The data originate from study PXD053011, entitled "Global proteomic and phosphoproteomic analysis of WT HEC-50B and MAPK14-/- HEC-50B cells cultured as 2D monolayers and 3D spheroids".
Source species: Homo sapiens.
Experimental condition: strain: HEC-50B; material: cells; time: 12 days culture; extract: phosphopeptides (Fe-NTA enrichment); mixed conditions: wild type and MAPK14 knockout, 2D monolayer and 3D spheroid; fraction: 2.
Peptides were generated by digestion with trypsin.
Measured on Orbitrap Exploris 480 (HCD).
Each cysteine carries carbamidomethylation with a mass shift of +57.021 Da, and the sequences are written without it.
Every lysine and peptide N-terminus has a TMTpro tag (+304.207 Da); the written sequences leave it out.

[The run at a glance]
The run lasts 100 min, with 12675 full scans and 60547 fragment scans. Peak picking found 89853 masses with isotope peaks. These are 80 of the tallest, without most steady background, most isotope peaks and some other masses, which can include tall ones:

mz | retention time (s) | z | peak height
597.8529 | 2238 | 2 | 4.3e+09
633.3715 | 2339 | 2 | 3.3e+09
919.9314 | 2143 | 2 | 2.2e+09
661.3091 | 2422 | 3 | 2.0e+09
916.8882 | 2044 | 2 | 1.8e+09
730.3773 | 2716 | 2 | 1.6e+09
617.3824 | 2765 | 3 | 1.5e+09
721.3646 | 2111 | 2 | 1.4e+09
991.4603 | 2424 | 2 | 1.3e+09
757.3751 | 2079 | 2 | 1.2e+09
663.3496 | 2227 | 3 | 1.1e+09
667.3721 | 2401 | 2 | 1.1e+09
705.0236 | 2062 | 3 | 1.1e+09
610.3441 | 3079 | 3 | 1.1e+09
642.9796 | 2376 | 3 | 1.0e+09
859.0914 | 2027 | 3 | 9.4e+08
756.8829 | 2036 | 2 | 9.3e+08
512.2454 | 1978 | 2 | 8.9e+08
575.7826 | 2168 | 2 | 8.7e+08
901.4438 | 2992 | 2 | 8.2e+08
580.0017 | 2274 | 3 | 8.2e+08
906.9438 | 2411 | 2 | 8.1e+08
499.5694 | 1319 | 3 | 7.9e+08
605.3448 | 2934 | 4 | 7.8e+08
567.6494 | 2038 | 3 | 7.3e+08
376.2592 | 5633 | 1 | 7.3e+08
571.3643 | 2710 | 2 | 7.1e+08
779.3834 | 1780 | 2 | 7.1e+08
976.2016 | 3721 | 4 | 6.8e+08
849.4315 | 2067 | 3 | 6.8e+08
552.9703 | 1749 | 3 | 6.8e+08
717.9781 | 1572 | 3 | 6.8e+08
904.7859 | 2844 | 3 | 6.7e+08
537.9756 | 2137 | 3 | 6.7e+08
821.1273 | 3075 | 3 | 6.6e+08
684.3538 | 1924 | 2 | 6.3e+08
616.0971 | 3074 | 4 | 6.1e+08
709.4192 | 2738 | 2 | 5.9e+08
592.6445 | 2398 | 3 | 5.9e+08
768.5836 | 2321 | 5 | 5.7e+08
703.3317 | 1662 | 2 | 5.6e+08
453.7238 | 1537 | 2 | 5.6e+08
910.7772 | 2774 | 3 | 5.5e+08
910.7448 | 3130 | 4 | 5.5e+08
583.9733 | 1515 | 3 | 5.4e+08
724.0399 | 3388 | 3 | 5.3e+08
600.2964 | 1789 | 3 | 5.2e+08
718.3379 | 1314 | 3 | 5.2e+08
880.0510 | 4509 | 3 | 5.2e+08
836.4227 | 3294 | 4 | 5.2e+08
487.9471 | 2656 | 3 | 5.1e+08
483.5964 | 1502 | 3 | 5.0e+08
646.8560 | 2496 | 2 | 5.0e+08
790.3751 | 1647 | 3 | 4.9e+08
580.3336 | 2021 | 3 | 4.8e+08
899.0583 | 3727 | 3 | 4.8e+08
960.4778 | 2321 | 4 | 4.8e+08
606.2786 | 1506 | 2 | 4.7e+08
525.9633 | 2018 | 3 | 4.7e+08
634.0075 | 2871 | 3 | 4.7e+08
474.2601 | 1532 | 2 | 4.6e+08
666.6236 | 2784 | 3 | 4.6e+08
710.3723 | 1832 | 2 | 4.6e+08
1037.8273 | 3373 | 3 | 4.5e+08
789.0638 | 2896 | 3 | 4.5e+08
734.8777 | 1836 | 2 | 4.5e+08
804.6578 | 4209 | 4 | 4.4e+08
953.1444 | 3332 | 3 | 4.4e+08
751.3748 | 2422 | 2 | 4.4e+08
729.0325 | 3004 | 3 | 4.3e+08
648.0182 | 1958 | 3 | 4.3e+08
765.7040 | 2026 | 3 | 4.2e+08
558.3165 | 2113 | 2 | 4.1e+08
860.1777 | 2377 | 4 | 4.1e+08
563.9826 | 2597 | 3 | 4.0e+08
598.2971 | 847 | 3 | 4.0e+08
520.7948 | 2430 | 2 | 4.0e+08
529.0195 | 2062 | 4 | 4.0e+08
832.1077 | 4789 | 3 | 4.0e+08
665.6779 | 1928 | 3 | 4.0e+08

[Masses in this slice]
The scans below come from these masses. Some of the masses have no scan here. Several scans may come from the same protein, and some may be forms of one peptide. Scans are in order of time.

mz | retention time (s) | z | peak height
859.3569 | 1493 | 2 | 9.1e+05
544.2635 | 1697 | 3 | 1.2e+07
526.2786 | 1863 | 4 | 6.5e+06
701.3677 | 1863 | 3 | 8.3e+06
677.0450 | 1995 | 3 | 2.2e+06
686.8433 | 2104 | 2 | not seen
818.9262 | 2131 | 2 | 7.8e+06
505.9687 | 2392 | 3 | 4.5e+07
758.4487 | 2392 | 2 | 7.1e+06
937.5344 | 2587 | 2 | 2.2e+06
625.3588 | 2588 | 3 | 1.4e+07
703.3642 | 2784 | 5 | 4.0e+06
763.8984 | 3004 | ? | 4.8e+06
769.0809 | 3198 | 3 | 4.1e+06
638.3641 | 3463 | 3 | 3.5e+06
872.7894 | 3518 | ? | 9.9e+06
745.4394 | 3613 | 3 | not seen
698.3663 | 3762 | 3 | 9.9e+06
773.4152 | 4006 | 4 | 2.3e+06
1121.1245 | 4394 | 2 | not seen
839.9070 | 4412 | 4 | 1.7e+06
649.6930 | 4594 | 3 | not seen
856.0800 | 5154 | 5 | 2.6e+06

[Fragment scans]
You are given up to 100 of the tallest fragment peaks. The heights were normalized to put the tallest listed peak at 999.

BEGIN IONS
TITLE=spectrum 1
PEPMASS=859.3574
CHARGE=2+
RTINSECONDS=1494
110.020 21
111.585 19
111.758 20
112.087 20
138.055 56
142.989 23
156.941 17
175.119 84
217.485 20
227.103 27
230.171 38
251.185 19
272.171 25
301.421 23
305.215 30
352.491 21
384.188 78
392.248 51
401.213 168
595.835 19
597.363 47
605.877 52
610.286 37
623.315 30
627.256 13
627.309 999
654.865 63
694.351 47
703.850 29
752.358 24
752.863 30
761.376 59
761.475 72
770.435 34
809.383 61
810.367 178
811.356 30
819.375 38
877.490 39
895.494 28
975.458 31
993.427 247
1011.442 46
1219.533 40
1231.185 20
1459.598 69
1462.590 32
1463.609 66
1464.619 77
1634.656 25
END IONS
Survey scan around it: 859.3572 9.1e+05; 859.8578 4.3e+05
Sequence: SCAADS[+79.9663]DPEPER [99%]
Fragment matches:
  175.12 y1
  401.21 y3
  627.31 y5
  392.25 b1
  623.32 b3
  694.35 b4
  809.38 b5
  384.19 y3-NH3
  610.29 y5-NH3
  811.36 y7-H3PO4
  993.43 b7-H3PO4
  1219.53 b9-H3PO4
  810.37 prec-H3PO4++
  227.10 internal PE
  112.09 imm(R-NH3)
  305.22 whole tag

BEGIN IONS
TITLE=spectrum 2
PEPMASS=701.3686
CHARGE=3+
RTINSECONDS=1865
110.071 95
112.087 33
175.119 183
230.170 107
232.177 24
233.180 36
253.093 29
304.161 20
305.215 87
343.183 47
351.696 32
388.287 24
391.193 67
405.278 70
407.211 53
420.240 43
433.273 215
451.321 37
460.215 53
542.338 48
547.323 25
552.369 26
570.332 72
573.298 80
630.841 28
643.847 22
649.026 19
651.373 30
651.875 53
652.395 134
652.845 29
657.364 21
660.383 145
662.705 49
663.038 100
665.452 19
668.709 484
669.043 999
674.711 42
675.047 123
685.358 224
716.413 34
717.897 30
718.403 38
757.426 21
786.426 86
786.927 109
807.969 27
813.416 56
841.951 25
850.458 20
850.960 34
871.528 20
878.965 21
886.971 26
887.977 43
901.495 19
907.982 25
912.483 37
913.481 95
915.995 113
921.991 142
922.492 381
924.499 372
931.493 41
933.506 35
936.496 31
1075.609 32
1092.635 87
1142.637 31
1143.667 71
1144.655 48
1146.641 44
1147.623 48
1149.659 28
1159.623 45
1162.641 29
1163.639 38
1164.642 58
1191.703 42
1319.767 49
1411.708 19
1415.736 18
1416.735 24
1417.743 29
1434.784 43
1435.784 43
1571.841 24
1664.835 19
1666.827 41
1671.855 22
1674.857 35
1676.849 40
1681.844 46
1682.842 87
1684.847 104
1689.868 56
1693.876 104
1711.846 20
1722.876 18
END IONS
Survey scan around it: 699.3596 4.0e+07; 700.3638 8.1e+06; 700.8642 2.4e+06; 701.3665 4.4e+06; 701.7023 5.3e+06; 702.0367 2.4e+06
Sequence: QHDQVSKIS[+79.9663]SER [95%]
Fragment matches:
  175.12 y1
  304.16 y2
  391.19 y3
  1417.74 y9
  433.27 b1
  570.33 b2
  685.36 b3
  343.18 b3++
  813.42 b4
  407.21 b4++
  912.48 b5
  716.41 b7++
  460.22 y4-H3PO4
  573.30 y5-H3PO4
  1092.64 y7-H3PO4
  1191.70 y8-H3PO4
  1319.77 y9-H3PO4
  660.38 y9-H3PO4++
  1434.78 y10-H3PO4
  717.90 y10-H3PO4++
  1571.84 y11-H3PO4
  786.43 y11-H3PO4++
  1693.88 b9-H2O
  405.28 a1
  542.34 a2
  657.36 a3
  668.71 prec-H3PO4+++
  110.07 imm(H)
  112.09 imm(R-NH3)
  305.22 whole tag
  669.04 prec-H3PO4+++ isotope
  718.40 y10-H3PO4++ isotope
  786.93 y11-H3PO4++ isotope
  1435.78 y10-H3PO4 isotope

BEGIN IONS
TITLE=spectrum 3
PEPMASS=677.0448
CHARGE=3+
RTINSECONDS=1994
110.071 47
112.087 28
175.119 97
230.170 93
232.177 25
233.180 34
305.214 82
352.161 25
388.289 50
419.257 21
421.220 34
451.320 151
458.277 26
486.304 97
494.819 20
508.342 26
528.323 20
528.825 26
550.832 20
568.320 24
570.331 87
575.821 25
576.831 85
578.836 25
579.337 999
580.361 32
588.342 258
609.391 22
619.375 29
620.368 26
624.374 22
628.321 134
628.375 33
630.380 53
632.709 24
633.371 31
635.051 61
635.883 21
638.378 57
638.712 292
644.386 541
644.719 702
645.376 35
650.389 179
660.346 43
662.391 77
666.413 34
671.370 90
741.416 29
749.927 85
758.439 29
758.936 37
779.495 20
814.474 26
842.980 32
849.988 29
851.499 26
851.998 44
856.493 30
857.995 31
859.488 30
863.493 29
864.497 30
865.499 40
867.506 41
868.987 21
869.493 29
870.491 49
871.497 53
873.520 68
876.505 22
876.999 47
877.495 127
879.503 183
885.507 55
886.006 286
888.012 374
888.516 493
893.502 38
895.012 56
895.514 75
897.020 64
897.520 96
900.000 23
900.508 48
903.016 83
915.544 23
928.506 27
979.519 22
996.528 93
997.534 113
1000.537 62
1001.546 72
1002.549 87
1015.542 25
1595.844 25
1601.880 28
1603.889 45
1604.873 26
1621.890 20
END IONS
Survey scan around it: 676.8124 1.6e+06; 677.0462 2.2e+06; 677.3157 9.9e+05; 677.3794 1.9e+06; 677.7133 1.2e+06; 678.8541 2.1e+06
Sequence: NSRPRPAS[+79.9663]LGTGK [99%]
Fragment matches:
  451.32 y1
  508.34 y2
  609.39 y3
  666.41 y4
  779.50 y5
  419.26 b1
  662.39 b3
  915.54 b5
  458.28 b5++
  576.83 b8-H3PO4++
  633.37 b9-H3PO4++
  644.39 prec-H3PO4+++
  671.37 prec-NH3+++
  112.09 imm(R-NH3)
  305.21 whole tag
  644.72 prec-H3PO4+++ isotope

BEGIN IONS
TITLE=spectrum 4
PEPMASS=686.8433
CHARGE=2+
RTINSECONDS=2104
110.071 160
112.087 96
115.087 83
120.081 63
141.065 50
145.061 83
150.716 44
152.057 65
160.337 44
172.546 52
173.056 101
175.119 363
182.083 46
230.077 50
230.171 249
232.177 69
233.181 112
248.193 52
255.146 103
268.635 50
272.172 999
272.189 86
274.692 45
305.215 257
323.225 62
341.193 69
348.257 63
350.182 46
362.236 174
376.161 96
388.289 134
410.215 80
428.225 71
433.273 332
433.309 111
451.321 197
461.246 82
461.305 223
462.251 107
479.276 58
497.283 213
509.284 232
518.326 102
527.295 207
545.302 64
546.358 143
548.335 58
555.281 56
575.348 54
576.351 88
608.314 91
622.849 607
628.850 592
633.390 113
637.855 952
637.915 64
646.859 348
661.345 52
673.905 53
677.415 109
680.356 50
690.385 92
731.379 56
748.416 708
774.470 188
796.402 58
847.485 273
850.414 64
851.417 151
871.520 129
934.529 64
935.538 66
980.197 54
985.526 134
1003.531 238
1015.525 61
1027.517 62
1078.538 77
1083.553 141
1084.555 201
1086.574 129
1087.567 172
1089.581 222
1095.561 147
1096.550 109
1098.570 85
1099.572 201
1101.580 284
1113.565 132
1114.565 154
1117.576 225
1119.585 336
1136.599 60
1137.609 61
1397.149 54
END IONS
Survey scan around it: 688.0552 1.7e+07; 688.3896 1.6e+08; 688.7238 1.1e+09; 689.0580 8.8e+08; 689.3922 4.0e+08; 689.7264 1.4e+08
Sequence: QLSDVSS[+79.9663]PR [98%]
Fragment matches:
  175.12 y1
  272.17 y2
  433.27 b1
  546.36 b2
  633.39 b3
  748.42 b4
  847.49 b5
  255.15 y2-NH3
  341.19 y3-H3PO4
  428.23 y4-H3PO4
  527.30 y5-H3PO4
  1003.53 b7-H3PO4
  637.86 prec-H3PO4++
  112.09 imm(R-NH3)
  305.22 whole tag

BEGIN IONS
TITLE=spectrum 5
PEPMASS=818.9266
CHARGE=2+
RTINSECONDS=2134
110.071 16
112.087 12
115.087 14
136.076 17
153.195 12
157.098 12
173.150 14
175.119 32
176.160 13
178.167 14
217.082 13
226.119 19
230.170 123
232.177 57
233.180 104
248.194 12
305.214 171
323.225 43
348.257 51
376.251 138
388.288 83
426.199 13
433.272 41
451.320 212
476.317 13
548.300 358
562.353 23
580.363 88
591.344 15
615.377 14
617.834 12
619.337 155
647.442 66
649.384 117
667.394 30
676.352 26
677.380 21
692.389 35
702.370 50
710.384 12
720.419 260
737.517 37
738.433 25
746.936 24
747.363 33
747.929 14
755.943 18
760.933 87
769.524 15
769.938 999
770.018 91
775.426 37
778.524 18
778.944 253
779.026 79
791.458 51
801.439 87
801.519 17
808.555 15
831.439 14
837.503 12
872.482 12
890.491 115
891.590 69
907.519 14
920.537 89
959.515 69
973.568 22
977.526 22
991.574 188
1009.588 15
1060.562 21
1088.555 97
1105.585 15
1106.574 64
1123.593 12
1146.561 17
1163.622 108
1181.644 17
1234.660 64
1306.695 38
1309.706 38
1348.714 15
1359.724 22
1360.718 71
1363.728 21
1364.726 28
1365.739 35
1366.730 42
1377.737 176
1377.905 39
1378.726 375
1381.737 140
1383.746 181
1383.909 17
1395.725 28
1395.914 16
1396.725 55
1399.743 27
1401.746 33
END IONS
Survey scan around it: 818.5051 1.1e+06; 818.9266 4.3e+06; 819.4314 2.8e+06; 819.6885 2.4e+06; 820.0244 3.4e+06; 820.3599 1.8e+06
Sequence: AGDAT[+79.9663]VASEK [75%]; or AGDATVAS[+79.9663]EK [25%]
The site of the modification is ambiguous.
Fragment matches, assuming the first:
  451.32 y1
  580.36 y2
  667.39 y3
  738.43 y4
  837.50 y5
  376.25 b1
  433.27 b2
  548.30 b3
  619.34 b4
  562.35 y2-H2O
  649.38 y3-H2O
  720.42 y4-H2O
  920.54 y6-H3PO4
  991.57 y7-H3PO4
  1163.62 y9-H3PO4
  702.37 b5-H3PO4
  801.44 b6-H3PO4
  872.48 b7-H3PO4
  959.52 b8-H3PO4
  1088.56 b9-H3PO4
  348.26 a1
  591.34 a4
  769.94 prec-H3PO4++
  217.08 internal SE
  305.21 whole tag

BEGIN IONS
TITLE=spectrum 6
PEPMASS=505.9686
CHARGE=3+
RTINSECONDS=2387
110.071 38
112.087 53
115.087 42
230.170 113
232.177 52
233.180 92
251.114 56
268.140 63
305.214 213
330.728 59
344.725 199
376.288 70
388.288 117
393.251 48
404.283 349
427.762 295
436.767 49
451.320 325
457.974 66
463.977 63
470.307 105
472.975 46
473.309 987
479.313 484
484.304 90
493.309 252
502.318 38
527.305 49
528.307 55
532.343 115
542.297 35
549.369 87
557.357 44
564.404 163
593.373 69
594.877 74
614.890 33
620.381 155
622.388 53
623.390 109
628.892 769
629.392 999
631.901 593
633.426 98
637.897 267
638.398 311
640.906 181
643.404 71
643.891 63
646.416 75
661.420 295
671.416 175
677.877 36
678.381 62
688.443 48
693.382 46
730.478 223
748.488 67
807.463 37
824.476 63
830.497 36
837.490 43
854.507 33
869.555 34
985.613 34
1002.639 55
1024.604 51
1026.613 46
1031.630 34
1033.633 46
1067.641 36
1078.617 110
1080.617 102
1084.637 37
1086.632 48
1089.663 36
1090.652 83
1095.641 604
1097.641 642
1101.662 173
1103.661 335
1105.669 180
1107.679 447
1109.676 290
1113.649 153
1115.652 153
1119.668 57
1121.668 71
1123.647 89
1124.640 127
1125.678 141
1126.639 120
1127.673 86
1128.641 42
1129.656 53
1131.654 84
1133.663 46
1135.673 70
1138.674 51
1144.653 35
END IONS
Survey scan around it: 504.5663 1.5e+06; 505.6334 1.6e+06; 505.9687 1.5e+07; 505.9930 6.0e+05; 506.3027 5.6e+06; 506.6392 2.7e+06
Sequence: VQRPS[+79.9663]LK [99%]
Fragment matches:
  451.32 y1
  564.40 y2
  404.28 b1
  532.34 b2
  688.44 b3
  344.73 b3++
  393.25 b4++
  633.43 y3-H3PO4
  730.48 y4-H3PO4
  671.42 b3-NH3
  427.76 b5-H3PO4++
  484.30 b6-H3PO4++
  376.29 a1
  473.31 prec-H3PO4+++
  112.09 imm(R-NH3)
  305.21 whole tag

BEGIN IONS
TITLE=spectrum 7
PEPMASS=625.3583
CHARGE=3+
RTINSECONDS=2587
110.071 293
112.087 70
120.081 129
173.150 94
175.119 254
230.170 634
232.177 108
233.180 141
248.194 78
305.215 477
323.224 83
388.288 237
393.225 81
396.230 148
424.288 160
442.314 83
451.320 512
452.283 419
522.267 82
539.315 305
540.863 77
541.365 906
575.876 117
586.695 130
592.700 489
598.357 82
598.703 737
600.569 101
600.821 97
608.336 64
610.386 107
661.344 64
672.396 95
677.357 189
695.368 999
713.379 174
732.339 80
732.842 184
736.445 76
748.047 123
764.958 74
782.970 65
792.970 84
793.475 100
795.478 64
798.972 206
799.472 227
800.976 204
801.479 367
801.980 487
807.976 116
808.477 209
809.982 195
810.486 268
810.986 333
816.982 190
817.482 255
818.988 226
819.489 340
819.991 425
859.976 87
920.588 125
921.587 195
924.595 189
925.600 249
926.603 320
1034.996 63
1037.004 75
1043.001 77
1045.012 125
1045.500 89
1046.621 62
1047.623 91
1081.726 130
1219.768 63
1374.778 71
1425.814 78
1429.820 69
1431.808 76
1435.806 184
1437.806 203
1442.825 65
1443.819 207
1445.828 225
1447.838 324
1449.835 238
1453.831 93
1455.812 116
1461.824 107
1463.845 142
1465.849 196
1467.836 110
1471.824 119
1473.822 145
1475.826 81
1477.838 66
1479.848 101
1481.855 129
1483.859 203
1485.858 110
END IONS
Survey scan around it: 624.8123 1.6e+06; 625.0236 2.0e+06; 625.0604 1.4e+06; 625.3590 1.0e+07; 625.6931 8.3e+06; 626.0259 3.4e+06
Sequence: FSSS[+79.9663]PTKK [95%]
Fragment matches:
  451.32 y1
  442.31 y2++
  1081.73 y4
  541.37 y4++
  452.28 b1
  539.32 b2
  575.88 y5-H3PO4++
  608.34 b3-H2O
  695.37 b4-H3PO4
  424.29 a1
  598.36 a3
  592.70 prec-H3PO4+++
  120.08 imm(F)
  305.22 whole tag

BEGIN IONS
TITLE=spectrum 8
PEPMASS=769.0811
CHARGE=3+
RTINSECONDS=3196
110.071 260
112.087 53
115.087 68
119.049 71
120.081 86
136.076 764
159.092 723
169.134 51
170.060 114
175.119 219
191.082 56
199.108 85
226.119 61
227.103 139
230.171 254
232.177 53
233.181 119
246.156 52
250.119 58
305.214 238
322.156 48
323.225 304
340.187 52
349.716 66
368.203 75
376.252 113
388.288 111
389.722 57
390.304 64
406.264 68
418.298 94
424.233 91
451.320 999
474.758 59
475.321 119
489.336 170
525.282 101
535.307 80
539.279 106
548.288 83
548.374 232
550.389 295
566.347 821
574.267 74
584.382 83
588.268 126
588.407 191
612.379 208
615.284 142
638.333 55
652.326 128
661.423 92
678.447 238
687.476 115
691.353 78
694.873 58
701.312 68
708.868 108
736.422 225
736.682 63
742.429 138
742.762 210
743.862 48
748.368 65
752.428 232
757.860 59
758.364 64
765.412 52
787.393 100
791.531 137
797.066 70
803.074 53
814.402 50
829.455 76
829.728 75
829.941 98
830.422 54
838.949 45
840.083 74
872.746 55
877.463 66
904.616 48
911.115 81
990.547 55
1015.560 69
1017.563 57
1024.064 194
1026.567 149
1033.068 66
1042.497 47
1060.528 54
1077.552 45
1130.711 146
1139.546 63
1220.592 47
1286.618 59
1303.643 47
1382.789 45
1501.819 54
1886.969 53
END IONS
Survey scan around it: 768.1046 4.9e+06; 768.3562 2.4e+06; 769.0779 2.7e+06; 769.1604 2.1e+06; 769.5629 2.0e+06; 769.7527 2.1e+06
Sequence: TESRS[+79.9663]TEPELIQVK [85%]; or TES[+79.9663]RSTEPELIQVK [10%]; or TESRST[+79.9663]EPELIQVK [5%]
The site of the modification is ambiguous.
Fragment matches, assuming the first:
  451.32 y1
  550.39 y2
  678.45 y3
  791.53 y4
  904.62 y5
  1130.71 y7
  406.26 b1
  535.31 b2
  389.72 b4++
  588.27 b7++
  701.31 b9++
  757.86 b10++
  814.40 b11++
  661.42 y3-NH3
  877.46 y12-NH3++
  424.23 b5-H3PO4++
  474.76 b6-H3PO4++
  1077.55 b7-H3PO4
  539.28 b7-H3PO4++
  1303.64 b9-H3PO4
  652.33 b9-H3PO4++
  708.87 b10-H3PO4++
  765.41 b11-H3PO4++
  736.42 prec-H3PO4+++
  340.19 internal PEL
  112.09 imm(R-NH3)
  305.21 whole tag
  758.36 b10++ isotope

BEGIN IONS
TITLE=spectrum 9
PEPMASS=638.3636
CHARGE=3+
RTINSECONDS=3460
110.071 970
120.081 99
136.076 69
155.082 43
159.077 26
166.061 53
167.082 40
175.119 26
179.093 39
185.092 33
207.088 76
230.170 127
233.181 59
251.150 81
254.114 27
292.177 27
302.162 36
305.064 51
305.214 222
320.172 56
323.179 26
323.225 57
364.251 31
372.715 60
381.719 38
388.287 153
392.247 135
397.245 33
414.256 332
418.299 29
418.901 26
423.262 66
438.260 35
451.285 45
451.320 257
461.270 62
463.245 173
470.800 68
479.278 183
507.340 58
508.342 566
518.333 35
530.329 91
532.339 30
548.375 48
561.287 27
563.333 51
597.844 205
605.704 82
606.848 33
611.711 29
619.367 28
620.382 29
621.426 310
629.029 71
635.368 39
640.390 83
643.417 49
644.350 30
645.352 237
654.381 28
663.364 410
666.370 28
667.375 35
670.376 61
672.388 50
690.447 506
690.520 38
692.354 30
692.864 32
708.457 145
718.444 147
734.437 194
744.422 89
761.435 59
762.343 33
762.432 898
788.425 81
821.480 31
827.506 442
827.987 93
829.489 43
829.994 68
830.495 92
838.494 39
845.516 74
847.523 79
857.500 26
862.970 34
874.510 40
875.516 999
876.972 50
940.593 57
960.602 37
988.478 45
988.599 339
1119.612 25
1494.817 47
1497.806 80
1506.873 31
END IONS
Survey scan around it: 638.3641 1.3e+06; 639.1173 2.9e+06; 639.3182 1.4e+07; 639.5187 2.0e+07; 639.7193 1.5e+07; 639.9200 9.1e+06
Sequence: SSPSVLIHS[+79.9663]LGK [99%]
Fragment matches:
  451.32 y1
  508.34 y2
  621.43 y3
  788.43 y4
  463.25 y5++
  392.25 b1
  479.28 b2
  663.36 b4
  762.43 b5
  875.52 b6
  988.60 b7
  563.33 b8++
  690.45 y4-H3PO4
  827.51 y5-H3PO4
  414.26 y5-H3PO4++
  940.59 y6-H3PO4
  470.80 y6-H3PO4++
  461.27 b2-H2O
  645.35 b4-H2O
  744.42 b5-H2O
  857.50 b6-H2O
  597.84 b9-H3PO4++
  654.38 b10-H3PO4++
  364.25 a1
  451.29 a2
  635.37 a4
  734.44 a5
  847.52 a6
  960.60 a7
  605.70 prec-H3PO4+++
  167.08 internal SP-H2O
  185.09 internal SP
  251.15 internal IH
  305.06 internal HS[+79.9663]
  397.25 internal PSVL
  110.07 imm(H)
  305.21 whole tag

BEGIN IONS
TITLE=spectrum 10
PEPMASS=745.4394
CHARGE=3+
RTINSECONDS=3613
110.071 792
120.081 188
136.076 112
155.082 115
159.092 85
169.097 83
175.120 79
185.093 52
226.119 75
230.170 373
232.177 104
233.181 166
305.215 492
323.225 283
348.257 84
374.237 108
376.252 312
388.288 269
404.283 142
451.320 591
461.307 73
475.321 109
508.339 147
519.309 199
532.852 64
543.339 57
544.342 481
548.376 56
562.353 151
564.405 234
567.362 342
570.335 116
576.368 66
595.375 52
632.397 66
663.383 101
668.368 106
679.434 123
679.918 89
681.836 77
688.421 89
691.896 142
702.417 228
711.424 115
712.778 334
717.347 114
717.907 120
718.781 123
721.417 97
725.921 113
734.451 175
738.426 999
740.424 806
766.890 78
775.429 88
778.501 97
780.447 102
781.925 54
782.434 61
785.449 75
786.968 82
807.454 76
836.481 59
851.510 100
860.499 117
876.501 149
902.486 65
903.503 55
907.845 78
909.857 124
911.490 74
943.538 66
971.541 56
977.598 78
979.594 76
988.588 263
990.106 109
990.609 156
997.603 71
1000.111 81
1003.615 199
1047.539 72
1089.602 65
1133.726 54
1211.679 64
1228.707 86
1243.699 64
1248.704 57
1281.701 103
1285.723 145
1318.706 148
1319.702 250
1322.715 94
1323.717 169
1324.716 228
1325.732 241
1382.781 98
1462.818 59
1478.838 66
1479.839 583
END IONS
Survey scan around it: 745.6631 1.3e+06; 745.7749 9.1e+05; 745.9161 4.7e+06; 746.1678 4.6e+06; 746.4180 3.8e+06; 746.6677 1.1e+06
Sequence: VDLKS[+79.9663]PQVDIK [99%]
Fragment matches:
  451.32 y1
  564.41 y2
  679.43 y3
  778.50 y4
  1003.62 y6
  404.28 b1
  519.31 b2
  632.40 b3
  532.85 b4++
  1133.73 b5-H3PO4
  567.36 b5-H3PO4++
  679.92 b7-H3PO4++
  786.97 b9-H3PO4++
  712.78 prec-H3PO4+++
  305.22 whole tag

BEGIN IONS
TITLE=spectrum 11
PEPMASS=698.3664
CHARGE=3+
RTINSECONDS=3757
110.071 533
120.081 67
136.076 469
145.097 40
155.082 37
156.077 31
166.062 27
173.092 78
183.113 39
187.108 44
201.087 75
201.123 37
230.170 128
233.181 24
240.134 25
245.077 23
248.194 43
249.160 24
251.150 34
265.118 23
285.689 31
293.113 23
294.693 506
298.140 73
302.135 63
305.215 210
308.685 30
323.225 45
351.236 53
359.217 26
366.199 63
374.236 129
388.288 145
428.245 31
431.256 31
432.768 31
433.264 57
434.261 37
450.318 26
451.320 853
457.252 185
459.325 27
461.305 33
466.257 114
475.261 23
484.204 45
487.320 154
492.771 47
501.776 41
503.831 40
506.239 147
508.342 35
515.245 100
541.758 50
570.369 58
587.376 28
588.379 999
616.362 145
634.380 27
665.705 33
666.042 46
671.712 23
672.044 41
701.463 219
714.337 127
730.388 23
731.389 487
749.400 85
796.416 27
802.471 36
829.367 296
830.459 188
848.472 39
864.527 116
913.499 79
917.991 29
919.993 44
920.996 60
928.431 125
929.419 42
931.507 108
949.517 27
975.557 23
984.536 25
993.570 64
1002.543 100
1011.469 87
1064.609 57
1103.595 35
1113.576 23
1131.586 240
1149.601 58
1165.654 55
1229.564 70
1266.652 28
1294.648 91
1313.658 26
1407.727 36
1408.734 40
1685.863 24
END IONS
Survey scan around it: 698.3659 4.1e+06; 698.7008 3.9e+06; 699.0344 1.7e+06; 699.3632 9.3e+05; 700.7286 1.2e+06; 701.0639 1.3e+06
Sequence: S[+79.9663]LEDVTAEYIHK [99%]
Fragment matches:
  451.32 y1
  588.38 y2
  294.69 y2++
  701.46 y3
  351.24 y3++
  864.53 y4
  432.77 y4++
  993.57 y5
  1064.61 y6
  1165.65 y7
  714.34 b3
  829.37 b4
  928.43 b5
  1229.56 b8
  570.37 y2-H2O
  975.56 y5-H2O
  487.32 b2-H3PO4
  616.36 b3-H3PO4
  731.39 b4-H3PO4
  830.46 b5-H3PO4
  931.51 b6-H3PO4
  1011.47 b6-H2O
  1002.54 b7-H3PO4
  1131.59 b8-H3PO4
  1294.65 b9-H3PO4
  1407.73 b10-H3PO4
  665.71 prec-H3PO4+++
  145.10 internal TA-CO
  155.08 internal TA-H2O
  173.09 internal TA
  183.11 internal VT-H2O
  201.09 internal AE
  201.12 internal VT
  245.08 internal ED
  251.15 internal IH
  265.12 internal EY-CO
  293.11 internal EY
  302.14 internal TAE
  110.07 imm(H)
  136.08 imm(Y)
  305.22 whole tag
  666.04 prec-H3PO4+++ isotope
  1408.73 b10-H3PO4 isotope

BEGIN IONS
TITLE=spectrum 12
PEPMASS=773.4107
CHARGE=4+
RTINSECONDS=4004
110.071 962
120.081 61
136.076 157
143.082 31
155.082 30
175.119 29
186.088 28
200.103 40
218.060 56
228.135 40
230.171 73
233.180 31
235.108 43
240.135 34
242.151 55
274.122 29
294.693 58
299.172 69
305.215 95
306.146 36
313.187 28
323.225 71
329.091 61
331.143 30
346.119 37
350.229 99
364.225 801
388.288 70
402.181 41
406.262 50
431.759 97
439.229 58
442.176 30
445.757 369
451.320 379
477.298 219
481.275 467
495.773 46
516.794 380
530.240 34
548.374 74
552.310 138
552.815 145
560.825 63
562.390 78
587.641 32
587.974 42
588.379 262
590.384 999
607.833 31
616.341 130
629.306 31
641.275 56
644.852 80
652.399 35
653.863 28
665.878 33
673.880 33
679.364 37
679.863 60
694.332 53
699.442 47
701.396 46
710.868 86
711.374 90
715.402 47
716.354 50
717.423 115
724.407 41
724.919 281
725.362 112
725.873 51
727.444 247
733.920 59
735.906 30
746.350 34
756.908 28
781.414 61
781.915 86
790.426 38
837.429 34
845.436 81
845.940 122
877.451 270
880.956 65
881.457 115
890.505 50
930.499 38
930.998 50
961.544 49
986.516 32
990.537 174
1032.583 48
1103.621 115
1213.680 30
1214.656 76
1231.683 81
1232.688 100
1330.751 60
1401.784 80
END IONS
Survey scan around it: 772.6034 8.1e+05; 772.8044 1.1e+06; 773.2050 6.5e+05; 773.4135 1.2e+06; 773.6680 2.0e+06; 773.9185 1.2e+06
Sequence: TALHYAAAQGCLQAVQILCEHK [90%]
Fragment matches:
  451.32 y1
  588.38 y2
  294.69 y2++
  717.42 y3
  877.45 y4
  439.23 y4++
  990.54 y5
  495.77 y5++
  1330.75 y8
  665.88 y8++
  1401.78 y9
  701.40 y9++
  406.26 b1
  477.30 b2
  590.38 b3
  727.44 b4
  364.23 b4++
  890.51 b5
  445.76 b5++
  961.54 b6
  481.28 b6++
  1032.58 b7
  516.79 b7++
  1103.62 b8
  552.31 b8++
  1231.68 b9
  616.34 b9++
  644.85 b10++
  781.41 b12++
  845.44 b13++
  880.96 b14++
  930.50 b15++
  756.91 y10-NH3++
  1214.66 b9-NH3
  607.83 b9-NH3++
  716.35 b11-NH3++
  562.39 a3
  143.08 internal AA
  186.09 internal QG
  200.10 internal AQ
  218.06 internal GC
  228.14 internal VQ
  235.11 internal YA
  242.15 internal LQ
  274.12 internal CL
  299.17 internal QAV
  306.15 internal YAA
  313.19 internal LQA
  331.14 internal GCL
  346.12 internal QGC
  402.18 internal CLQ
  110.07 imm(H)
  136.08 imm(Y)
  305.22 whole tag
  552.82 b8++ isotope
  781.92 b12++ isotope
  845.94 b13++ isotope
  881.46 b14++ isotope
  931.00 b15++ isotope
  1232.69 b9 isotope

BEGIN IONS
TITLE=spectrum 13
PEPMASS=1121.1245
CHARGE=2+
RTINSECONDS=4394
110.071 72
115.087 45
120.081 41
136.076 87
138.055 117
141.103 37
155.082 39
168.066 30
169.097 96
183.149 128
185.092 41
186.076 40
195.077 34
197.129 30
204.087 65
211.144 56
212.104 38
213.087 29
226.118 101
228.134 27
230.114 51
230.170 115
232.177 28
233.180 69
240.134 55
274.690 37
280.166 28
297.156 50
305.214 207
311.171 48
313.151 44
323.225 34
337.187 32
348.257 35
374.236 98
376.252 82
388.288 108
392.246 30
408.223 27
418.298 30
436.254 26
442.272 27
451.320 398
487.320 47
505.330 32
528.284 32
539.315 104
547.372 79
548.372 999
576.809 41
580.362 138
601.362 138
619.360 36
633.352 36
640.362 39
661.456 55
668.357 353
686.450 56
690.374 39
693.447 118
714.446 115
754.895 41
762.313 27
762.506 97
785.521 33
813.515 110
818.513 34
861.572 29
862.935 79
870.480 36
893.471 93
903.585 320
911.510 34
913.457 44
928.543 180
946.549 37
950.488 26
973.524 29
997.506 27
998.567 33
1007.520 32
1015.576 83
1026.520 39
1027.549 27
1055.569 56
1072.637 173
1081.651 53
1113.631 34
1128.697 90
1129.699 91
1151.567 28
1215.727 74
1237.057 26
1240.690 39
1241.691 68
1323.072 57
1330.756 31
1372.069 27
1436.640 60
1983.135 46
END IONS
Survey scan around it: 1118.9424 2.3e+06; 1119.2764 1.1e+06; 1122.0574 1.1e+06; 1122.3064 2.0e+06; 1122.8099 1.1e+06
Sequence: S[+79.9663]LNLVDSPQPLLEK [99%]
Fragment matches:
  451.32 y1
  580.36 y2
  693.45 y3
  903.59 y5
  1128.70 y7
  1215.73 y8
  1330.76 y9
  1026.52 b6
  487.32 b2-H3PO4
  601.36 b3-H3PO4
  714.45 b4-H3PO4
  813.52 b5-H3PO4
  928.54 b6-H3PO4
  1015.58 b7-H3PO4
  1240.69 b9-H3PO4
  313.15 internal SPQ
  436.25 internal PQPL
  305.21 whole tag
  1129.70 y7 isotope

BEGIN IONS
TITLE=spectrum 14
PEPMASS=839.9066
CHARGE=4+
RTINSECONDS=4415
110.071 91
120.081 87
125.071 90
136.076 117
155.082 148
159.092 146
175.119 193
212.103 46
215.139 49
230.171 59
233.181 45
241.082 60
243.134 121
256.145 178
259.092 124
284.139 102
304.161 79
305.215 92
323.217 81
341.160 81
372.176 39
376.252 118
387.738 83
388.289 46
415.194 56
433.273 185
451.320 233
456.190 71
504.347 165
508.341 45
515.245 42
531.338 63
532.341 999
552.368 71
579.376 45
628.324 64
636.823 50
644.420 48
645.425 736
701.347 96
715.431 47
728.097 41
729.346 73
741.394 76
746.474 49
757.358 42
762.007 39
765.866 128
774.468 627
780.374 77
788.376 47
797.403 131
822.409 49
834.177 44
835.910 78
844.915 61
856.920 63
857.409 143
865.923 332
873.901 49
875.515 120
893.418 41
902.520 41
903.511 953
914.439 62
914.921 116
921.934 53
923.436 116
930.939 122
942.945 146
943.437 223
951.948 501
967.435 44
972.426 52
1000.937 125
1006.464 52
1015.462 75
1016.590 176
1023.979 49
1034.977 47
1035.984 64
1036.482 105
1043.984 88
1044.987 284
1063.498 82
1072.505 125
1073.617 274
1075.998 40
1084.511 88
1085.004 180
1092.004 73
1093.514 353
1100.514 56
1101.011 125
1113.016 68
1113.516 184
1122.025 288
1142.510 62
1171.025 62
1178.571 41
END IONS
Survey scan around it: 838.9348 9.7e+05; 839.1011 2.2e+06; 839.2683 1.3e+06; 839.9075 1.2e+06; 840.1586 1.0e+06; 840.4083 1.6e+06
Sequence: AGVLEELGPWGDSLEET[+79.9663]GAATGSRREER [45%]; or AGVLEELGPWGDSLEETGAATGS[+79.9663]RREER [35%]; or AGVLEELGPWGDSLEETGAAT[+79.9663]GSRREER [20%]
The site of the modification is ambiguous.
Fragment matches, assuming the first:
  175.12 y1
  304.16 y2
  914.92 y16++
  972.43 y17++
  1000.94 y18++
  1142.51 y20++
  762.01 y20+++
  1171.03 y21++
  376.25 b1
  433.27 b2
  532.34 b3
  645.43 b4
  774.47 b5
  903.51 b6
  1016.59 b7
  1073.62 b8
  415.19 y3-H2O
  636.82 y12-H3PO4++
  701.35 y13-H3PO4++
  765.87 y14-H3PO4++
  822.41 y15-H3PO4++
  865.92 y16-H3PO4++
  923.44 y17-H3PO4++
  951.95 y18-H3PO4++
  1044.99 y19-H3PO4++
  1093.51 y20-H3PO4++
  1122.03 y21-H3PO4++
  1178.57 y22-H3PO4++
  504.35 a3
  746.47 a5
  875.52 a6
  155.08 internal GP
  215.14 internal LE-CO
  241.08 internal EE-H2O
  243.13 internal LE
  256.15 internal PW-CO
  259.09 internal EE
  284.14 internal PW
  341.16 internal GPW
  372.18 internal LEE
  456.19 internal PWGD
  159.09 imm(W)
  305.22 whole tag

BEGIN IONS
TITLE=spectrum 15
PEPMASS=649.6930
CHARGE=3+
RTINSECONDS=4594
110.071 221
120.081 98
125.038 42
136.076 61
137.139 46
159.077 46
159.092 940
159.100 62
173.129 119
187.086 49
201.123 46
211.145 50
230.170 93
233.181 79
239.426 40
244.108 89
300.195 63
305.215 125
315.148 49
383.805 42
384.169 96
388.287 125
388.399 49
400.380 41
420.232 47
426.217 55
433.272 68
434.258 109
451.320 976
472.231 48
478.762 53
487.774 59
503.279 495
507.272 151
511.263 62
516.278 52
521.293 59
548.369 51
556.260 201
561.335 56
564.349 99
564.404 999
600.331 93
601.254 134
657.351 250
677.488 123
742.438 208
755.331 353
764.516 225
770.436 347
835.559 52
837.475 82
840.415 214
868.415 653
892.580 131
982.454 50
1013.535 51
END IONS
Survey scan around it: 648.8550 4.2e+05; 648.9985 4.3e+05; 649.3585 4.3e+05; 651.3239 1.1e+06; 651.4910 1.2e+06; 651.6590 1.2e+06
Sequence: ES[+79.9663]PGLWGASILK picked at isotope +1 [99%]
Fragment matches:
  451.32 y1
  564.40 y2
  677.49 y3
  764.52 y4
  835.56 y5
  892.58 y6
  434.26 b1
  601.25 b2
  755.33 b4
  868.42 b5
  503.28 b2-H3PO4
  600.33 b3-H3PO4
  657.35 b4-H3PO4
  770.44 b5-H3PO4
  1013.54 b7-H3PO4
  840.42 a5
  159.08 internal AS
  173.13 internal SI-CO
  201.12 internal SI
  244.11 internal WG
  315.15 internal WGA
  511.26 internal PGLWG
  159.09 imm(W)
  305.22 whole tag

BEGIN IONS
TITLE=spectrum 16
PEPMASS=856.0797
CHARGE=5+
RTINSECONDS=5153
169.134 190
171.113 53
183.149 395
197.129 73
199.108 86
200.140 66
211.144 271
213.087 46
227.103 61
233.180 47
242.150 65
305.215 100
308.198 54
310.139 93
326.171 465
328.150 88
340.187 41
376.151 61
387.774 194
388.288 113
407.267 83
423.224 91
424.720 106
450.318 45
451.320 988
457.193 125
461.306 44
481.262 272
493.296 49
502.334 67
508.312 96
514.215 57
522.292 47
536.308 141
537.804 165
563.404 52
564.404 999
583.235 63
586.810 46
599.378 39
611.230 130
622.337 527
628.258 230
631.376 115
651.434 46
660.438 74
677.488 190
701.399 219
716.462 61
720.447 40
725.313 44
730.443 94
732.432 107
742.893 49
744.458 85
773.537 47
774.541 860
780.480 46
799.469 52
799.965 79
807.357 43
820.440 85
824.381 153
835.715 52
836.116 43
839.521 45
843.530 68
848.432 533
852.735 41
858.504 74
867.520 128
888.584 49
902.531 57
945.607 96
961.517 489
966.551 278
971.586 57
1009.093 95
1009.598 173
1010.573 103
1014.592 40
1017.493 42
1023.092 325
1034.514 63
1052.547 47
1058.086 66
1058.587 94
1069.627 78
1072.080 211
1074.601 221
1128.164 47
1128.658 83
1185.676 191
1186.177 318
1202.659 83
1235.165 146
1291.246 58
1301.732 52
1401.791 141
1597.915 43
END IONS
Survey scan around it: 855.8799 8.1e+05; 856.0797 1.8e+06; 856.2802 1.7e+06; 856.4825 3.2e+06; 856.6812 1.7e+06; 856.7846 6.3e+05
Sequence: STEPELIQVKS[+79.9663]ELPLDPLPVPTEEGNPLLK picked at isotope +1 [99%]
Fragment matches:
  451.32 y1
  564.40 y2
  677.49 y3
  774.54 y4
  387.77 y4++
  888.58 y5
  945.61 y6
  1401.79 y10
  701.40 y10++
  1597.92 y12
  493.30 b2
  622.34 b3
  848.43 b5
  961.52 b6
  1074.60 b7
  1202.66 b8
  1301.73 b9
  867.52 b10++
  1072.08 b13++
  1185.68 y8-H2O
  966.55 b12-H3PO4++
  1023.09 b13-H3PO4++
  1128.16 b15-H3PO4++
  820.44 a5
  169.13 internal PV-CO
  171.11 internal PT-CO
  183.15 internal LP-CO
  197.13 internal PV
  199.11 internal PT
  211.14 internal LP
  213.09 internal DP
  227.10 internal EP
  242.15 internal IQ
  308.20 internal PLP
  310.14 internal TEP-H2O
  326.17 internal PLD
  328.15 internal TEP
  340.19 internal PEL
  407.27 internal PLPV
  423.22 internal PLDP
  457.19 internal TEPE
  514.22 internal PTEEG
  536.31 internal PLDPL
  628.26 internal PTEEGN
  660.44 internal QVK
  305.22 whole tag
  1128.66 b15-H3PO4++ isotope

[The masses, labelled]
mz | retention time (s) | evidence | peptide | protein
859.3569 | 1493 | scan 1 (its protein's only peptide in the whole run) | SCAADS[+79.9663]DPEPER | TBX2 (rests on one peptide)
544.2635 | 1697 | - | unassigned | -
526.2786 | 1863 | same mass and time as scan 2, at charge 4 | QHDQVSKIS[+79.9663]SER | RAI14
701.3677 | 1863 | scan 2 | QHDQVSKIS[+79.9663]SER | RAI14
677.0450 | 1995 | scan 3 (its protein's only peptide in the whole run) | NSRPRPAS[+79.9663]LGTGK | SARG (rests on one peptide)
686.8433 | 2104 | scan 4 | QLSDVSS[+79.9663]PR | RAI14
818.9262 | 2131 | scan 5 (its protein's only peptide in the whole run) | AGDAT[+79.9663]VASEK (site uncertain) | SLC1A5 (rests on one peptide)
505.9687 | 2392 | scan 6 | VQRPS[+79.9663]LK | AHNAK2 (or a close relative)
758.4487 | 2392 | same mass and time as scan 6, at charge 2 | VQRPS[+79.9663]LK | AHNAK2 (or a close relative)
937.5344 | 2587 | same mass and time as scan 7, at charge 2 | FSSS[+79.9663]PTKK | AHNAK2
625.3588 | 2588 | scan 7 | FSSS[+79.9663]PTKK | AHNAK2
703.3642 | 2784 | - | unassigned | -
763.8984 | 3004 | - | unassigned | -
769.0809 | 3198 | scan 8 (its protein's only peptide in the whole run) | TESRS[+79.9663]TEPELIQVK (site uncertain) | SLC1A5 (rests on one peptide)
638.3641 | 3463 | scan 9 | SSPSVLIHS[+79.9663]LGK | RAI14
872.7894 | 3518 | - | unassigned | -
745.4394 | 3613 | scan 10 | VDLKS[+79.9663]PQVDIK | AHNAK2
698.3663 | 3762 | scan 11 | S[+79.9663]LEDVTAEYIHK | RAI14
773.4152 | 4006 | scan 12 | TALHYAAAQGCLQAVQILCEHK | RAI14
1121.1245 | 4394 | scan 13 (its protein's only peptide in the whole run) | S[+79.9663]LNLVDSPQPLLEK | PHKA2 (rests on one peptide)
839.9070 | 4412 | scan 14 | AGVLEELGPWGDSLEET[+79.9663]GAATGSRREER (site uncertain) | AHNAK2
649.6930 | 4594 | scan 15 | ES[+79.9663]PGLWGASILK picked at isotope +1 | AHNAK2
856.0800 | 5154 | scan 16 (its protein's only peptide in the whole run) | STEPELIQVKS[+79.9663]ELPLDPLPVPTEEGNPLLK picked at isotope +1 | SLC1A5 (rests on one peptide)

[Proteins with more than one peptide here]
- Scans 2, 4, 9, 11 and 12: 5 peptides of Ankycorbin (RAI14, Q9P0K7). These scans cover residues 121-142, 255-266, 284-292, 411-422 and 667-678 of its 980 residues.
- Scans 5, 8 and 16: 3 peptides of Neutral amino acid transporter B(0) (SLC1A5, Q15758). These scans cover residues 489-522 and 528-537 of its 541 residues.
- Scans 6, 7, 10, 14 and 15: 5 peptides of Protein AHNAK2 (AHNAK2, Q8IVF2). These scans cover residues 353-380, 761-767, 3404-3414, 5427-5438 and 5704-5711 of its 5795 residues. 1 of the peptides could also come from a close relative.